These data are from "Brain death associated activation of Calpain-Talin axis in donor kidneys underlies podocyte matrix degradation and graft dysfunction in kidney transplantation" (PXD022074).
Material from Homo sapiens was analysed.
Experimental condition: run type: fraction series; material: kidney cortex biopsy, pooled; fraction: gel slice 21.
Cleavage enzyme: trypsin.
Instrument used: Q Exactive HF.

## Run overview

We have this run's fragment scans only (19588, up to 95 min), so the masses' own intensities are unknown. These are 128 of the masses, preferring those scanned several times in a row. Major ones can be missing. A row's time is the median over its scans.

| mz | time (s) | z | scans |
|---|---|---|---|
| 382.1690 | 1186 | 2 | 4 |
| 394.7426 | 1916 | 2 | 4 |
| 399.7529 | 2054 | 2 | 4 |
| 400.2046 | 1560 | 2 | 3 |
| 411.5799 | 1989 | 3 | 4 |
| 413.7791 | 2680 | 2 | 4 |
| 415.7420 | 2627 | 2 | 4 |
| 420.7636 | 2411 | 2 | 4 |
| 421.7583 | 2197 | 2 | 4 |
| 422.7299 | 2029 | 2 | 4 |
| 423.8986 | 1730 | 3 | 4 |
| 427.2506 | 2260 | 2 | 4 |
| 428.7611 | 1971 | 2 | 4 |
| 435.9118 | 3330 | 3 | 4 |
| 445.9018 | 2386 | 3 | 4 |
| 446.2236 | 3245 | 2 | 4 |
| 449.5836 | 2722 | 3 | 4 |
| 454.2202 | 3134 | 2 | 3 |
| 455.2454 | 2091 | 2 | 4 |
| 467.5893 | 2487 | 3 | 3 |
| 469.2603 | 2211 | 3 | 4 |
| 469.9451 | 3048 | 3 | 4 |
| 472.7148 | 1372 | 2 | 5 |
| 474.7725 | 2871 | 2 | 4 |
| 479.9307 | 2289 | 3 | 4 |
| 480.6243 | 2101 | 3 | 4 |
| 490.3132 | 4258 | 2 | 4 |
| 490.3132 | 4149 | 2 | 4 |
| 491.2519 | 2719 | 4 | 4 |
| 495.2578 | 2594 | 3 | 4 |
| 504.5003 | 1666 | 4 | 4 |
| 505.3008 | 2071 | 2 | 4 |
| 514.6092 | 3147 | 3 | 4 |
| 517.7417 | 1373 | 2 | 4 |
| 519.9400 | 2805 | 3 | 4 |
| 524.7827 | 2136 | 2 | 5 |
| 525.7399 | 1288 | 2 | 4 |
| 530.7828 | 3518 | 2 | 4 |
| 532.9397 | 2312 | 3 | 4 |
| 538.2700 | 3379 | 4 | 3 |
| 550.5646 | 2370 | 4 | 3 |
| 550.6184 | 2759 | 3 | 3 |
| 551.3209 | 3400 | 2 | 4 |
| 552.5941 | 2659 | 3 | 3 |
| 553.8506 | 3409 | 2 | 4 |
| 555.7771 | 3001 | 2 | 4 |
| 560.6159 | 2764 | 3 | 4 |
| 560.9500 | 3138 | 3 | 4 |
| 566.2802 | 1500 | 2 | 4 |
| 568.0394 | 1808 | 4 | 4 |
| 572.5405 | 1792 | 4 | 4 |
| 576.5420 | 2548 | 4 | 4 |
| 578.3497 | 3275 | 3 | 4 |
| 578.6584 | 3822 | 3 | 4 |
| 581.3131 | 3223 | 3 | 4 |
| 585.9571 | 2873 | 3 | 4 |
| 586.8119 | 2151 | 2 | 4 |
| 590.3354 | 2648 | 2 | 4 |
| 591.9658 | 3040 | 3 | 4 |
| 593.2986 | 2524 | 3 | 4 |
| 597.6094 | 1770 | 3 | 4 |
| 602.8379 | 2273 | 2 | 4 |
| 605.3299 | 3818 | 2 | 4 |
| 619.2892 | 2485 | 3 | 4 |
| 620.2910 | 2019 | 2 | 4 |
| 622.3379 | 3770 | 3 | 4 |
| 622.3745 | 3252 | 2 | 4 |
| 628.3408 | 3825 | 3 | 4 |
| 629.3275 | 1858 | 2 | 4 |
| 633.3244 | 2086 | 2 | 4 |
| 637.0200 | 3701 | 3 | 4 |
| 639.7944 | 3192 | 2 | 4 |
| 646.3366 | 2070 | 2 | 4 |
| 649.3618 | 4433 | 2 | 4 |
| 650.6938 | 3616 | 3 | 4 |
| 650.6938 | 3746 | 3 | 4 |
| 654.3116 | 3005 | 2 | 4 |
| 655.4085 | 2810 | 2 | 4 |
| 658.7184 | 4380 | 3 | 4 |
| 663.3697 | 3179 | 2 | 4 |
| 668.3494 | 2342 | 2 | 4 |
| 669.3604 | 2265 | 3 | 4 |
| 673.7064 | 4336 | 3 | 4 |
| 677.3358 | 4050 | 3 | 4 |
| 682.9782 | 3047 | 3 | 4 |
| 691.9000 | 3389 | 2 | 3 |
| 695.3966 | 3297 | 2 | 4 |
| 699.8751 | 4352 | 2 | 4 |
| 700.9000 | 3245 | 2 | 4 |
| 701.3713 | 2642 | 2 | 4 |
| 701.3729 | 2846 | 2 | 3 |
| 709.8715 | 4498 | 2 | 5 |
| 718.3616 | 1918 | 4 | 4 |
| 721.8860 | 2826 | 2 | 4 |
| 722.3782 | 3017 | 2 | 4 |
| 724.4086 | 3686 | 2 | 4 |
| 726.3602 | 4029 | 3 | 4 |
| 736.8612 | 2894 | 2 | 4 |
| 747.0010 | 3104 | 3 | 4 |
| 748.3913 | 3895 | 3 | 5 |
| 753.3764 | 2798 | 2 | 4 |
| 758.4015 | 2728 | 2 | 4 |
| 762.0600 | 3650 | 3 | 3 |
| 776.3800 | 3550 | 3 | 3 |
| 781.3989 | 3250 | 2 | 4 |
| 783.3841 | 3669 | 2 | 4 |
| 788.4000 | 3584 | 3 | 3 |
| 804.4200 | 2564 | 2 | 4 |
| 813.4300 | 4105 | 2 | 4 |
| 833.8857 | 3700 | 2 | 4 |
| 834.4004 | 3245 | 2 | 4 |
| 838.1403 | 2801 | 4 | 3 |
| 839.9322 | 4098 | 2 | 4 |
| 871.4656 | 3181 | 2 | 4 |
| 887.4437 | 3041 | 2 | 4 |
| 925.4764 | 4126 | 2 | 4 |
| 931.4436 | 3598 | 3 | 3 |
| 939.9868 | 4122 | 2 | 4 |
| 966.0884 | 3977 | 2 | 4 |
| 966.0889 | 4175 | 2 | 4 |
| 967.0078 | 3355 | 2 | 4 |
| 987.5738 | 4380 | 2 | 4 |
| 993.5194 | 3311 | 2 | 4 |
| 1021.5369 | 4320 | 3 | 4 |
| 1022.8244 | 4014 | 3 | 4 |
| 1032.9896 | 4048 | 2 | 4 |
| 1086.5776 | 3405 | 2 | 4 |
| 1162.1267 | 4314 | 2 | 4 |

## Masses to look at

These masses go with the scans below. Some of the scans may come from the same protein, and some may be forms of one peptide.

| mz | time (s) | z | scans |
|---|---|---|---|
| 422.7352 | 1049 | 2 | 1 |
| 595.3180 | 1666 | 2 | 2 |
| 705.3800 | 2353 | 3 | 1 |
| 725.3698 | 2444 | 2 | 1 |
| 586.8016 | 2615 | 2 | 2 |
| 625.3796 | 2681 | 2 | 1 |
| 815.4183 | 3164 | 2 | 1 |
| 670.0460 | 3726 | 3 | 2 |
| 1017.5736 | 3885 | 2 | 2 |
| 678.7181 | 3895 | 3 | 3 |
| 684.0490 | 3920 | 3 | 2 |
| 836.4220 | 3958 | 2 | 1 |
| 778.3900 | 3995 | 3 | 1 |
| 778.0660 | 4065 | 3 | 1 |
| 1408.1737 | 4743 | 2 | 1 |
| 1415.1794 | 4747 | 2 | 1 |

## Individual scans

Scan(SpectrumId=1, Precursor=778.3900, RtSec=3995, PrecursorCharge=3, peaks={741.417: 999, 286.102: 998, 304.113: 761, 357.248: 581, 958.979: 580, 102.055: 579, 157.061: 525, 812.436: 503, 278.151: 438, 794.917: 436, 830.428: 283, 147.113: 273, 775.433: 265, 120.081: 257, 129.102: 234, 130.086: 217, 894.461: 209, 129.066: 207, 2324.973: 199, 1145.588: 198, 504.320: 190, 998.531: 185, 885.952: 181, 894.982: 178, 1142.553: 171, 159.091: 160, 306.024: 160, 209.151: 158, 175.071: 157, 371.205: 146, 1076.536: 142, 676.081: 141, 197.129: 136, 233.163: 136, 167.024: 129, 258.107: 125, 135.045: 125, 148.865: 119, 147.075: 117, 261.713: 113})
Proposed peptides:
- SSEIEQAVQSLDRN[Deamidated]GVDLLMK | 0.95
Protein: Actin-related protein 2/3 complex subunit 5-like protein (ARPC5L, Q9BPX5)
Assigned peaks: imm(E) at 102.055; y1-H2O at 129.102; y1-NH3 at 130.086; a2 at 147.075; y1 at 147.113; b2-H2O at 157.061; b2 at 175.071; int(EQ) at 258.107; y2 at 278.151; b3-H2O at 286.102; b3 at 304.113; y4 at 504.320; y7 at 775.433; y14^2+ at 794.917; y15^2+ at 830.428; y16-NH3^2+ at 885.952; y16^2+ at 894.461; y17^2+ at 958.979

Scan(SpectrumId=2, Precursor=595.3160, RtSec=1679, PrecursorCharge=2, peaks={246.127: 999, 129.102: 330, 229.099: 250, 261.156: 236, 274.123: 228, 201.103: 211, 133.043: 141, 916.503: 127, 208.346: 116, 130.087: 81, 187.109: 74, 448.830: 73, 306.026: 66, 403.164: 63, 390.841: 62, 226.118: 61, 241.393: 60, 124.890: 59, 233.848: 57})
Proposed peptides:
- C[Carbamidomethyl]LEEGKLVNK | 0.90
Protein: NADH dehydrogenase [ubiquinone] 1 alpha subcomplex subunit 8 (NDUFA8, P51970)
Assigned peaks: y1-H2O at 129.102; y1-NH3 at 130.087; a1 at 133.043; a2 at 246.127; y2 at 261.156; b2 at 274.123; b3 at 403.164; y8 at 916.503

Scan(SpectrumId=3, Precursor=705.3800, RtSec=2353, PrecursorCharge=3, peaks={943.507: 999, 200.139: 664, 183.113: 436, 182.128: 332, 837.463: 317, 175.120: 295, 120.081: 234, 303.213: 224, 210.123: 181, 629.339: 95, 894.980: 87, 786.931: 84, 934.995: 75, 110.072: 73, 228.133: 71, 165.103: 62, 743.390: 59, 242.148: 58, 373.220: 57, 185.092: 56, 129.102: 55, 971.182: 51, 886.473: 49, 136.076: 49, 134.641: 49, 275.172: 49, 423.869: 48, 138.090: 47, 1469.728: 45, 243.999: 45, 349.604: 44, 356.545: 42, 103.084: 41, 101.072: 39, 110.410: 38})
Proposed peptides:
- QVPDTSVQETDRILVEKR picked at isotope +1 | 0.90
Protein: ER membrane protein complex subunit 4 (EMC4, Q5J8M3)
Assigned peaks: a1 at 101.072; y1 at 175.120; a2 at 200.139; b2-H2O at 210.123; b2 at 228.133; y2 at 303.213; y16^3+ at 629.339; y13^2+ at 786.931; y14^2+ at 837.463; y15-NH3^2+ at 886.473; y15^2+ at 894.980; y16-NH3^2+ at 934.995; y16^2+ at 943.507; b13 at 1469.728

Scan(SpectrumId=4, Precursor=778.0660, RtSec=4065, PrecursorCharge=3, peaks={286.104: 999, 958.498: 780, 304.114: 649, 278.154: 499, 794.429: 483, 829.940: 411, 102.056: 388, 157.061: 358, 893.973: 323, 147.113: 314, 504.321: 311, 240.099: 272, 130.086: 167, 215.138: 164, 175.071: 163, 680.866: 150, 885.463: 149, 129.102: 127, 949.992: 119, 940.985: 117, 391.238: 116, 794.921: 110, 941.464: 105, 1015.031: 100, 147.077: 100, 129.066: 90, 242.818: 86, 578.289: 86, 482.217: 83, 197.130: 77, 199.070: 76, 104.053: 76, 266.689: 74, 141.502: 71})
Relative to scan 1, the neutral mass is about 0.97 Da lighter. The peaks in common include that scan's b2, b3, y1, y2 and y4. Shifted by that mass, divided by the ion's charge: scan 1's y14^2+ to 794.429, y15^2+ to 829.940, y16^2+ to 893.973, y17^2+ to 958.498.
Proposed peptides:
- SSEIEQAVQSLDRNGVDLLMK | 0.99
Protein: Actin-related protein 2/3 complex subunit 5-like protein (ARPC5L, Q9BPX5)
Assigned peaks: imm(E) at 102.056; imm(M) at 104.053; y1-H2O at 129.102; y1-NH3 at 130.086; a2 at 147.077; y1 at 147.113; b2-H2O at 157.061; b2 at 175.071; y2 at 278.154; b3-H2O at 286.104; b3 at 304.114; y3 at 391.238; y4 at 504.321; y12^2+ at 680.866; y14^2+ at 794.429; y15^2+ at 829.940; y16-NH3^2+ at 885.463; y16^2+ at 893.973; y17-NH3^2+ at 949.992; y17^2+ at 958.498; y18^2+ at 1015.031

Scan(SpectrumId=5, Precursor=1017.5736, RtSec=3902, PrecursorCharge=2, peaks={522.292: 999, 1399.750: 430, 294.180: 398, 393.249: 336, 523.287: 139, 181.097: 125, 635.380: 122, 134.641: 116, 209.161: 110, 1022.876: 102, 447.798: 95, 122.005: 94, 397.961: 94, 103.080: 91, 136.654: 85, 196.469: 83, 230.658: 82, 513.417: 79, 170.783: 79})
Proposed peptides:
- [Delta:H(2)C(2)]-PGIVELPTLEELKVDEVK | 0.40
Protein: NADH dehydrogenase [ubiquinone] 1 alpha subcomplex subunit 8 (NDUFA8, P51970), if the peptide is right
Assigned peaks: b2 at 181.097; b3 at 294.180; b4 at 393.249; b5 at 522.292; b6 at 635.380; y12 at 1399.750

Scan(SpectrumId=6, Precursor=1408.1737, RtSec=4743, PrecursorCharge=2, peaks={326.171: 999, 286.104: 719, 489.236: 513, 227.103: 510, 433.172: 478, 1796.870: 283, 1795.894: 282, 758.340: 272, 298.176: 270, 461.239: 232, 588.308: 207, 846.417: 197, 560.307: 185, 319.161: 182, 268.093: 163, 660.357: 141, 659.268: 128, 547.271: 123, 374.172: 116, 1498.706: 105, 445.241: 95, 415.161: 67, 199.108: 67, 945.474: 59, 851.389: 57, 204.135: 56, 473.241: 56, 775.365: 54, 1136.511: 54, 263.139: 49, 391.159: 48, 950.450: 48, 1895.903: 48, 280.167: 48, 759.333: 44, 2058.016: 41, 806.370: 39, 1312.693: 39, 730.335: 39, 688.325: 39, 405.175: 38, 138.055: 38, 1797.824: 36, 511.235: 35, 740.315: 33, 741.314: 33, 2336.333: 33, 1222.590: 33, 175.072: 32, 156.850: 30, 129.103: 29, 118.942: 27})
Proposed peptides:
- [Acetyl]-DQFPEVYVPTVFENYVADIEVDGK | 0.80
Protein: Transforming protein RhoA (RHOA, P61586), if the peptide is right
Assigned peaks: y1-H2O at 129.103; int(PT) at 199.108; y2 at 204.135; int(PE) at 227.103; int(VY) at 263.139; b2-H2O at 268.093; int(VPT-H2O) at 280.167; b2 at 286.104; int(VPT) at 298.176; y3 at 319.161; int(PEV) at 326.171; int(FPE) at 374.172; int(FEN) at 391.159; a3 at 405.175; b3-H2O at 415.161; b3 at 433.172; int(YVPT) at 461.239; int(FPEV) at 473.241; int(PEVY) at 489.236; y5 at 547.271; int(PEVYV) at 588.308; b5 at 659.268; y6 at 660.357; b6-H2O at 740.315; b6-NH3 at 741.314; b6 at 758.340; y8 at 846.417; y9 at 945.474; y11 at 1222.590; y13 at 1498.706; y16 at 1795.894; y18 at 2058.016

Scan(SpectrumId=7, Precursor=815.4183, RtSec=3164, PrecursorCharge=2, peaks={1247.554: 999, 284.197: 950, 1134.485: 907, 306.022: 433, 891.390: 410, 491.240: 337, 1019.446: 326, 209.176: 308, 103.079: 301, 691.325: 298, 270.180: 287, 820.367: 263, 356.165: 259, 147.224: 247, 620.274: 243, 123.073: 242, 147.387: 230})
Proposed peptides:
- LGLVLDQAEAEGVC[Carbamidomethyl]R | 0.99
Protein: Calcyphosin (CAPS, Q13938)
Assigned peaks: int(GLV) at 270.180; b3 at 284.197; y4 at 491.240; y5 at 620.274; y6 at 691.325; y7 at 820.367; y8 at 891.390; y9 at 1019.446; y10 at 1134.485; y11 at 1247.554

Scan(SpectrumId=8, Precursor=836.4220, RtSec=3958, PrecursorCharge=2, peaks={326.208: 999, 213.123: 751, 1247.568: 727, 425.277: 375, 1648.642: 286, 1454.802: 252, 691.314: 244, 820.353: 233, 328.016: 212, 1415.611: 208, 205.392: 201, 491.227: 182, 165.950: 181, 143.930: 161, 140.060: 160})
Proposed peptides:
- [Acetyl]-LGLVLDQAEAEGVC[Carbamidomethyl]R | 0.40
Protein: Calcyphosin (CAPS, Q13938), if the peptide is right
Assigned peaks: b2 at 213.123; b3 at 326.208; b4 at 425.277; y6 at 691.314; y7 at 820.353; y11 at 1247.568

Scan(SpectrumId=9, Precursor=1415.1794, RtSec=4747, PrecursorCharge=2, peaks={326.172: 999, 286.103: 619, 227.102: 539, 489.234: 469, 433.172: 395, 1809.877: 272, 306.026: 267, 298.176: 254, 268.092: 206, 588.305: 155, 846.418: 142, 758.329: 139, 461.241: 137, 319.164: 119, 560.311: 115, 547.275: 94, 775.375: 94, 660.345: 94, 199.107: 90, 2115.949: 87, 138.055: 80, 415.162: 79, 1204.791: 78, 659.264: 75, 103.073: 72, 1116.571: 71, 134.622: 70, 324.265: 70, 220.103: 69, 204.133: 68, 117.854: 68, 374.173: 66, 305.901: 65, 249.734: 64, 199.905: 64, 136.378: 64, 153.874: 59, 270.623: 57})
Proposed peptides:
- [Acetyl]-DQFPEVYVPTVFENYIADIEVDGK | 0.35
Protein: Rho-related GTP-binding protein RhoC (RHOC, P08134), if the peptide is right
Assigned peaks: y2 at 204.133; b2-H2O at 268.092; b2 at 286.103; int(VPT) at 298.176; y3 at 319.164; int(PEV) at 326.172; b3-H2O at 415.162; b3 at 433.172; int(YVPT) at 461.241; int(PEVY) at 489.234; y5 at 547.275; b5 at 659.264; y6 at 660.345; b6 at 758.329; y7 at 775.375; y8 at 846.418; y16 at 1809.877

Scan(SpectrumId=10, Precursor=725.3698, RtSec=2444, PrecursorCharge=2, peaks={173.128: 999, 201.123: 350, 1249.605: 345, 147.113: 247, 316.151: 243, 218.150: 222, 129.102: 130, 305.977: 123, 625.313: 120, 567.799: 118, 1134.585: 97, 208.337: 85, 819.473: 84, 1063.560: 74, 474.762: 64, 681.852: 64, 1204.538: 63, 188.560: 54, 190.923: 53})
Proposed peptides:
- SLDADEFRQGLAK | 0.99
Protein: Calcyphosin (CAPS, Q13938)
Assigned peaks: y1-H2O at 129.102; y1 at 147.113; a2 at 173.128; b2 at 201.123; y2 at 218.150; b3 at 316.151; y8^2+ at 474.762; y10^2+ at 567.799; y11^2+ at 625.313; y12^2+ at 681.852; y7 at 819.473; y9 at 1063.560; y10 at 1134.585; y11 at 1249.605

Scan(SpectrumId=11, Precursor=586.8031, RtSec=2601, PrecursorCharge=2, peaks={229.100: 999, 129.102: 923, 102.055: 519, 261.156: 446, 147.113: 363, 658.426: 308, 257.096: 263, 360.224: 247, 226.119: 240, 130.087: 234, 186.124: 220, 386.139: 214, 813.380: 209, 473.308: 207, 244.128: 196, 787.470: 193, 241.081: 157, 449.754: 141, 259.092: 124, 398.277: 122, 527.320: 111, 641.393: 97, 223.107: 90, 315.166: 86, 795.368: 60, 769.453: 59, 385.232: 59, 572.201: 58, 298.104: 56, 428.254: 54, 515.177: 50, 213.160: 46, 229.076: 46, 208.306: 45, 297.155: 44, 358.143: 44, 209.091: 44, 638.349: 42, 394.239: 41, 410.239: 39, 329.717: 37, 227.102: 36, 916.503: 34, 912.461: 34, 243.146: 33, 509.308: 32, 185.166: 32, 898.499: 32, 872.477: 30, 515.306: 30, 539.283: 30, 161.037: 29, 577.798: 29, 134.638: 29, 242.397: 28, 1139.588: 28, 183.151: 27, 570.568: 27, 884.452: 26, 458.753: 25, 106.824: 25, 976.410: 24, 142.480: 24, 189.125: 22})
Against scan 2, this peptide measures about 17.03 Da lighter. The peaks in common include that scan's y2 and y8. Shifted by that mass: that scan's b2 to 257.096, b3 to 386.139.
Proposed peptides:
- C[Pyro-carbamidomethyl]LEEGKLVNK | 0.90
Protein: NADH dehydrogenase [ubiquinone] 1 alpha subcomplex subunit 8 (NDUFA8, P51970)
Assigned peaks: imm(E) at 102.055; y1-H2O at 129.102; y1-NH3 at 130.087; y1 at 147.113; int(LV-CO) at 185.166; int(GK) at 186.124; int(LV) at 213.160; a2 at 229.100; int(EE-H2O) at 241.081; y2-H2O at 243.146; y2-NH3 at 244.128; b2 at 257.096; int(EE) at 259.092; y2 at 261.156; int(EGK-H2O) at 297.155; int(EGK) at 315.166; y6^2+ at 329.717; a3 at 358.143; y3 at 360.224; y7-H2O^2+ at 385.232; b3 at 386.139; y7^2+ at 394.239; int(GKLV) at 398.277; int(EGKL) at 428.254; y8-H2O^2+ at 449.754; y8^2+ at 458.753; y4 at 473.308; b4 at 515.177; y9^2+ at 515.306; b5 at 572.201; precursor-H2O^2+ at 577.798; y6-NH3 at 641.393; y6 at 658.426; y7-H2O at 769.453; y7 at 787.470; b7-H2O at 795.368; b7 at 813.380; a8 at 884.452; y8-H2O at 898.499; b8 at 912.461; y8 at 916.503

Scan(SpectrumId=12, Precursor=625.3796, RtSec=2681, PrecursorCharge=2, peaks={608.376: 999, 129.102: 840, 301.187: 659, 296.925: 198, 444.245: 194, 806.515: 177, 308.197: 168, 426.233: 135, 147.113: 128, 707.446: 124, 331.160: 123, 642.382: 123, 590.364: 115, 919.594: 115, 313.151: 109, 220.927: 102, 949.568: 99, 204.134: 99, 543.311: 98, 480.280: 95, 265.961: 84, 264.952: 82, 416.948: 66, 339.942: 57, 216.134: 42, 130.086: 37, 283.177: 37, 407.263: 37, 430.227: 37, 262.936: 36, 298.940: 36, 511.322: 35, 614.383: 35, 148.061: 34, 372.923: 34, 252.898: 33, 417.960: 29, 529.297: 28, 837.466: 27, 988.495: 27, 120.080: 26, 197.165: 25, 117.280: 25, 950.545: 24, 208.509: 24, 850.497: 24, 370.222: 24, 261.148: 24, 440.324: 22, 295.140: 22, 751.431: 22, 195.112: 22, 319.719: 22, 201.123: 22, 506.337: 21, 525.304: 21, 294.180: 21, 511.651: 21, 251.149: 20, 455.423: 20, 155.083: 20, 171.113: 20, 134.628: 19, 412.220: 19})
Proposed peptides:
- DSKIVVPPLPGK | 0.99
Protein: Sorting nexin-12 (SNX12, Q9UMY4)
Assigned peaks: y1-H2O at 129.102; y1-NH3 at 130.086; y1 at 147.113; int(PG) at 155.083; int(PP) at 195.112; y2 at 204.134; int(SK) at 216.134; y3-H2O at 283.177; int(VPP) at 294.180; y3 at 301.187; int(PPL) at 308.197; b3-H2O at 313.151; b3 at 331.160; b7^2+ at 370.222; int(VPPL) at 407.263; b4-H2O at 426.233; int(KIVV) at 440.324; b4 at 444.245; y5 at 511.322; b5-H2O at 525.304; b5 at 543.311; y6 at 608.376; a6 at 614.383; b6 at 642.382; y7 at 707.446; y8 at 806.515; y9 at 919.594; b9 at 949.568

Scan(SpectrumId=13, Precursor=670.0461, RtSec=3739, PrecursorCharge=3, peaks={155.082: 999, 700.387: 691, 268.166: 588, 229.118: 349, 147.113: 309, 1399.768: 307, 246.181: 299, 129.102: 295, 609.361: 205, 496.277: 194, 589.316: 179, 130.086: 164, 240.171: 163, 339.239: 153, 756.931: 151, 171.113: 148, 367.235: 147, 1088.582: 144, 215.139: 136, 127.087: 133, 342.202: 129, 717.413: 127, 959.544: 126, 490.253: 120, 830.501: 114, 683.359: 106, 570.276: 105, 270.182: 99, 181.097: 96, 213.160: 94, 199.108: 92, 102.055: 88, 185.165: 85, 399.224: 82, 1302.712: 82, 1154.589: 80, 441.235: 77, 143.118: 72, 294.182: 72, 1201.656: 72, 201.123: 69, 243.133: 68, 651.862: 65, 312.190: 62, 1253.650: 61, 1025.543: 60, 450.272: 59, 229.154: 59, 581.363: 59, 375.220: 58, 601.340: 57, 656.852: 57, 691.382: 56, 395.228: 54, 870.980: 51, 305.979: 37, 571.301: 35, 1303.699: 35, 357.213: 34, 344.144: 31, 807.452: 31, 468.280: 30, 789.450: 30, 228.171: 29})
Proposed peptides:
- PGIVELPTLEELKVDEVK | 0.99
Protein: NADH dehydrogenase [ubiquinone] 1 alpha subcomplex subunit 8 (NDUFA8, P51970)
Assigned peaks: imm(E) at 102.055; a2 at 127.087; y1-H2O at 129.102; y1-NH3 at 130.086; int(GI-CO) at 143.118; y1 at 147.113; b2 at 155.082; int(GI) at 171.113; int(PT-H2O) at 181.097; int(IV-CO) at 185.165; int(PT) at 199.108; int(VE-CO) at 201.123; int(IV) at 213.160; int(TL) at 215.139; y2-H2O at 228.171; int(VE) at 229.118; y2-NH3 at 229.154; a3 at 240.171; int(EL) at 243.133; y2 at 246.181; b3 at 268.166; int(GIV) at 270.182; int(LPT-H2O) at 294.182; int(LPT) at 312.190; a4 at 339.239; int(IVE) at 342.202; int(VDE) at 344.144; y3-H2O at 357.213; b4 at 367.235; y3 at 375.220; int(GIVE) at 399.224; int(ELPT) at 441.235; a5 at 468.280; y4 at 490.253; b5 at 496.277; int(PTLEE) at 570.276; y5-H2O at 571.301; a6 at 581.363; y5 at 589.316; y10^2+ at 601.340; b6 at 609.361; y11^2+ at 651.862; int(PTLEEL) at 683.359; y12-H2O^2+ at 691.382; y12^2+ at 700.387; y6 at 717.413; y13^2+ at 756.931; b8-H2O at 789.450; b8 at 807.452; y7 at 830.501; y15^2+ at 870.980; y8 at 959.544; y9 at 1088.582; y10 at 1201.656; y11 at 1302.712; y12 at 1399.768

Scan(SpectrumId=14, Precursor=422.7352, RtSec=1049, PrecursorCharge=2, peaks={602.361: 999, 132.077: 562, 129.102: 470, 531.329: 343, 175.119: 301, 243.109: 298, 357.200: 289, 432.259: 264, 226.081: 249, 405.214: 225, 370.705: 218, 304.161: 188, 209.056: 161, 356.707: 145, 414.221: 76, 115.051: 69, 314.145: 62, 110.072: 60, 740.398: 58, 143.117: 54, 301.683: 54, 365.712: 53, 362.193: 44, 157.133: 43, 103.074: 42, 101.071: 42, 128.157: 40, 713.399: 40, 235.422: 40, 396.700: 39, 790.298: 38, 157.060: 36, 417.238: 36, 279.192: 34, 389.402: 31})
Proposed peptides:
- NQAVKER | 0.99
Protein: Actin-related protein 2/3 complex subunit 5-like protein (ARPC5L, Q9BPX5)
Assigned peaks: imm(Q) at 101.071; y1 at 175.119; b2-NH3 at 226.081; b2 at 243.109; y5^2+ at 301.683; y2 at 304.161; b3 at 314.145; y6-H2O^2+ at 356.707; y6-NH3^2+ at 357.200; y6^2+ at 365.712; precursor-NH3^2+ at 414.221; y3 at 432.259; y4 at 531.329; y5 at 602.361; y6-NH3 at 713.399

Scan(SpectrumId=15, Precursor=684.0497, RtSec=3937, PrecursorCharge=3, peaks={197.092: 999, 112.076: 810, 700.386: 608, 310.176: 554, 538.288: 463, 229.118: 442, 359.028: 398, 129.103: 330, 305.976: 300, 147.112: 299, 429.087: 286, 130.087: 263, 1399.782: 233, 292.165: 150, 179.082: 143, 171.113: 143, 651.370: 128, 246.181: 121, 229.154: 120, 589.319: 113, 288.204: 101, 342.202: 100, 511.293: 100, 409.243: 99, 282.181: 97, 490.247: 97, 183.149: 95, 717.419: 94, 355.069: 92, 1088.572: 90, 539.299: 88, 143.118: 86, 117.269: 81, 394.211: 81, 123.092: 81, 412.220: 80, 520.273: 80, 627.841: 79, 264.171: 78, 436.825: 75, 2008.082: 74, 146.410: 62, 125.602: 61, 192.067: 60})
Relative to scan 13, this peptide measures about 42.01 Da heavier. The peaks in common include scan 13's y1, y2, y4, y5, y6, y9, y12 and y12^2+. Moved by the same mass: that scan's b2 to 197.092, b3 to 310.176, b4 to 409.243, b5 to 538.288, b6 to 651.370.
Proposed peptides:
- [Acetyl]-PGIVELPTLEELKVDEVK | 0.99
Protein: NADH dehydrogenase [ubiquinone] 1 alpha subcomplex subunit 8 (NDUFA8, P51970)
Assigned peaks: a1 at 112.076; y1-H2O at 129.103; y1-NH3 at 130.087; int(GI-CO) at 143.118; y1 at 147.112; int(GI) at 171.113; b2-H2O at 179.082; b2 at 197.092; int(VE) at 229.118; y2-NH3 at 229.154; y2 at 246.181; a3 at 282.181; b3-H2O at 292.165; b3 at 310.176; int(IVE) at 342.202; b4 at 409.243; y4 at 490.247; b5-H2O at 520.273; b5 at 538.288; y5 at 589.319; b6 at 651.370; y12^2+ at 700.386; y6 at 717.419; y9 at 1088.572; y12 at 1399.782

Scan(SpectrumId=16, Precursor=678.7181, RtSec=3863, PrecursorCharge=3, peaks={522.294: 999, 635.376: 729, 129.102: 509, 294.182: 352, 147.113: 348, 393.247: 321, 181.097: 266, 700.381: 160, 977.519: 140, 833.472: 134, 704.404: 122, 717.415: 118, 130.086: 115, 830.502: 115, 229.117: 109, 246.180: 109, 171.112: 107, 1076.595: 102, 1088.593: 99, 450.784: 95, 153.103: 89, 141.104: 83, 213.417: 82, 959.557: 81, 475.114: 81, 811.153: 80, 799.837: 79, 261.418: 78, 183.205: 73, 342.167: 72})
Against scan 13, this peptide measures about 26.02 Da heavier. Shared peaks include that scan's y1, y2, y6, y7, y8, y9 and y12^2+. Shifted by that mass: scan 13's b2 to 181.097, b3 to 294.182, b4 to 393.247, b5 to 522.294, b6 to 635.376.
Proposed peptides:
- [Delta:H(2)C(2)]-PGIVELPTLEELKVDEVK | 0.90
Protein: NADH dehydrogenase [ubiquinone] 1 alpha subcomplex subunit 8 (NDUFA8, P51970)
Assigned peaks: y1-H2O at 129.102; y1-NH3 at 130.086; y1 at 147.113; a2 at 153.103; int(GI) at 171.112; b2 at 181.097; int(VE) at 229.117; y2 at 246.180; b3 at 294.182; b4 at 393.247; b5 at 522.294; b6 at 635.376; y12^2+ at 700.381; y6 at 717.415; y7 at 830.502; b8 at 833.472; y8 at 959.557; y9 at 1088.593

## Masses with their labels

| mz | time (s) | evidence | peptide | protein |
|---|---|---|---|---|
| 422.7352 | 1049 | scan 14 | NQAVKER | ARPC5L |
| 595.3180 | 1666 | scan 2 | C[Carbamidomethyl]LEEGKLVNK | NDUFA8 |
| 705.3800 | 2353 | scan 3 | QVPDTSVQETDRILVEKR picked at isotope +1 | EMC4 |
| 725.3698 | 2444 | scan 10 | SLDADEFRQGLAK | CAPS |
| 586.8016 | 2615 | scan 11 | C[Pyro-carbamidomethyl]LEEGKLVNK | NDUFA8 |
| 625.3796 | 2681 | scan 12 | DSKIVVPPLPGK | SNX12 |
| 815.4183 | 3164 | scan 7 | LGLVLDQAEAEGVC[Carbamidomethyl]R | CAPS |
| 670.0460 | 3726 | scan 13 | PGIVELPTLEELKVDEVK | NDUFA8 |
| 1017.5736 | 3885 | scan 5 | [Delta:H(2)C(2)]-PGIVELPTLEELKVDEVK (only a guess) | NDUFA8, if the peptide is right |
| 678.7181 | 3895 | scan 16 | [Delta:H(2)C(2)]-PGIVELPTLEELKVDEVK | NDUFA8 |
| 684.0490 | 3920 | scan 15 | [Acetyl]-PGIVELPTLEELKVDEVK | NDUFA8 |
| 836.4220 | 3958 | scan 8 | [Acetyl]-LGLVLDQAEAEGVC[Carbamidomethyl]R (only a guess) | CAPS, if the peptide is right |
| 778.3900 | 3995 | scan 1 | SSEIEQAVQSLDRN[Deamidated]GVDLLMK | ARPC5L |
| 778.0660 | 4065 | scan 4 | SSEIEQAVQSLDRNGVDLLMK | ARPC5L |
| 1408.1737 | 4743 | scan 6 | [Acetyl]-DQFPEVYVPTVFENYVADIEVDGK (uncertain) | RHOA, if the peptide is right |
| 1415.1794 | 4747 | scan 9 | [Acetyl]-DQFPEVYVPTVFENYIADIEVDGK (only a guess) | RHOC, if the peptide is right |

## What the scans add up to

- Scans 1, 4 and 14: 2 peptides of Actin-related protein 2/3 complex subunit 5-like protein (ARPC5L, Q9BPX5). These scans cover residues 70-76 and 90-110 of its 153 residues.
- Scans 2, 11, 13, 15 and 16: 2 peptides of NADH dehydrogenase [ubiquinone] 1 alpha subcomplex subunit 8 (NDUFA8, P51970). These scans cover residues 2-19 and 56-65 of its 172 residues. Scan 5 may belong here too.
- Scans 7 and 10: 2 peptides of Calcyphosin (CAPS, Q13938). These scans cover residues 126-153 of its 275 residues. Scan 8 may belong here too.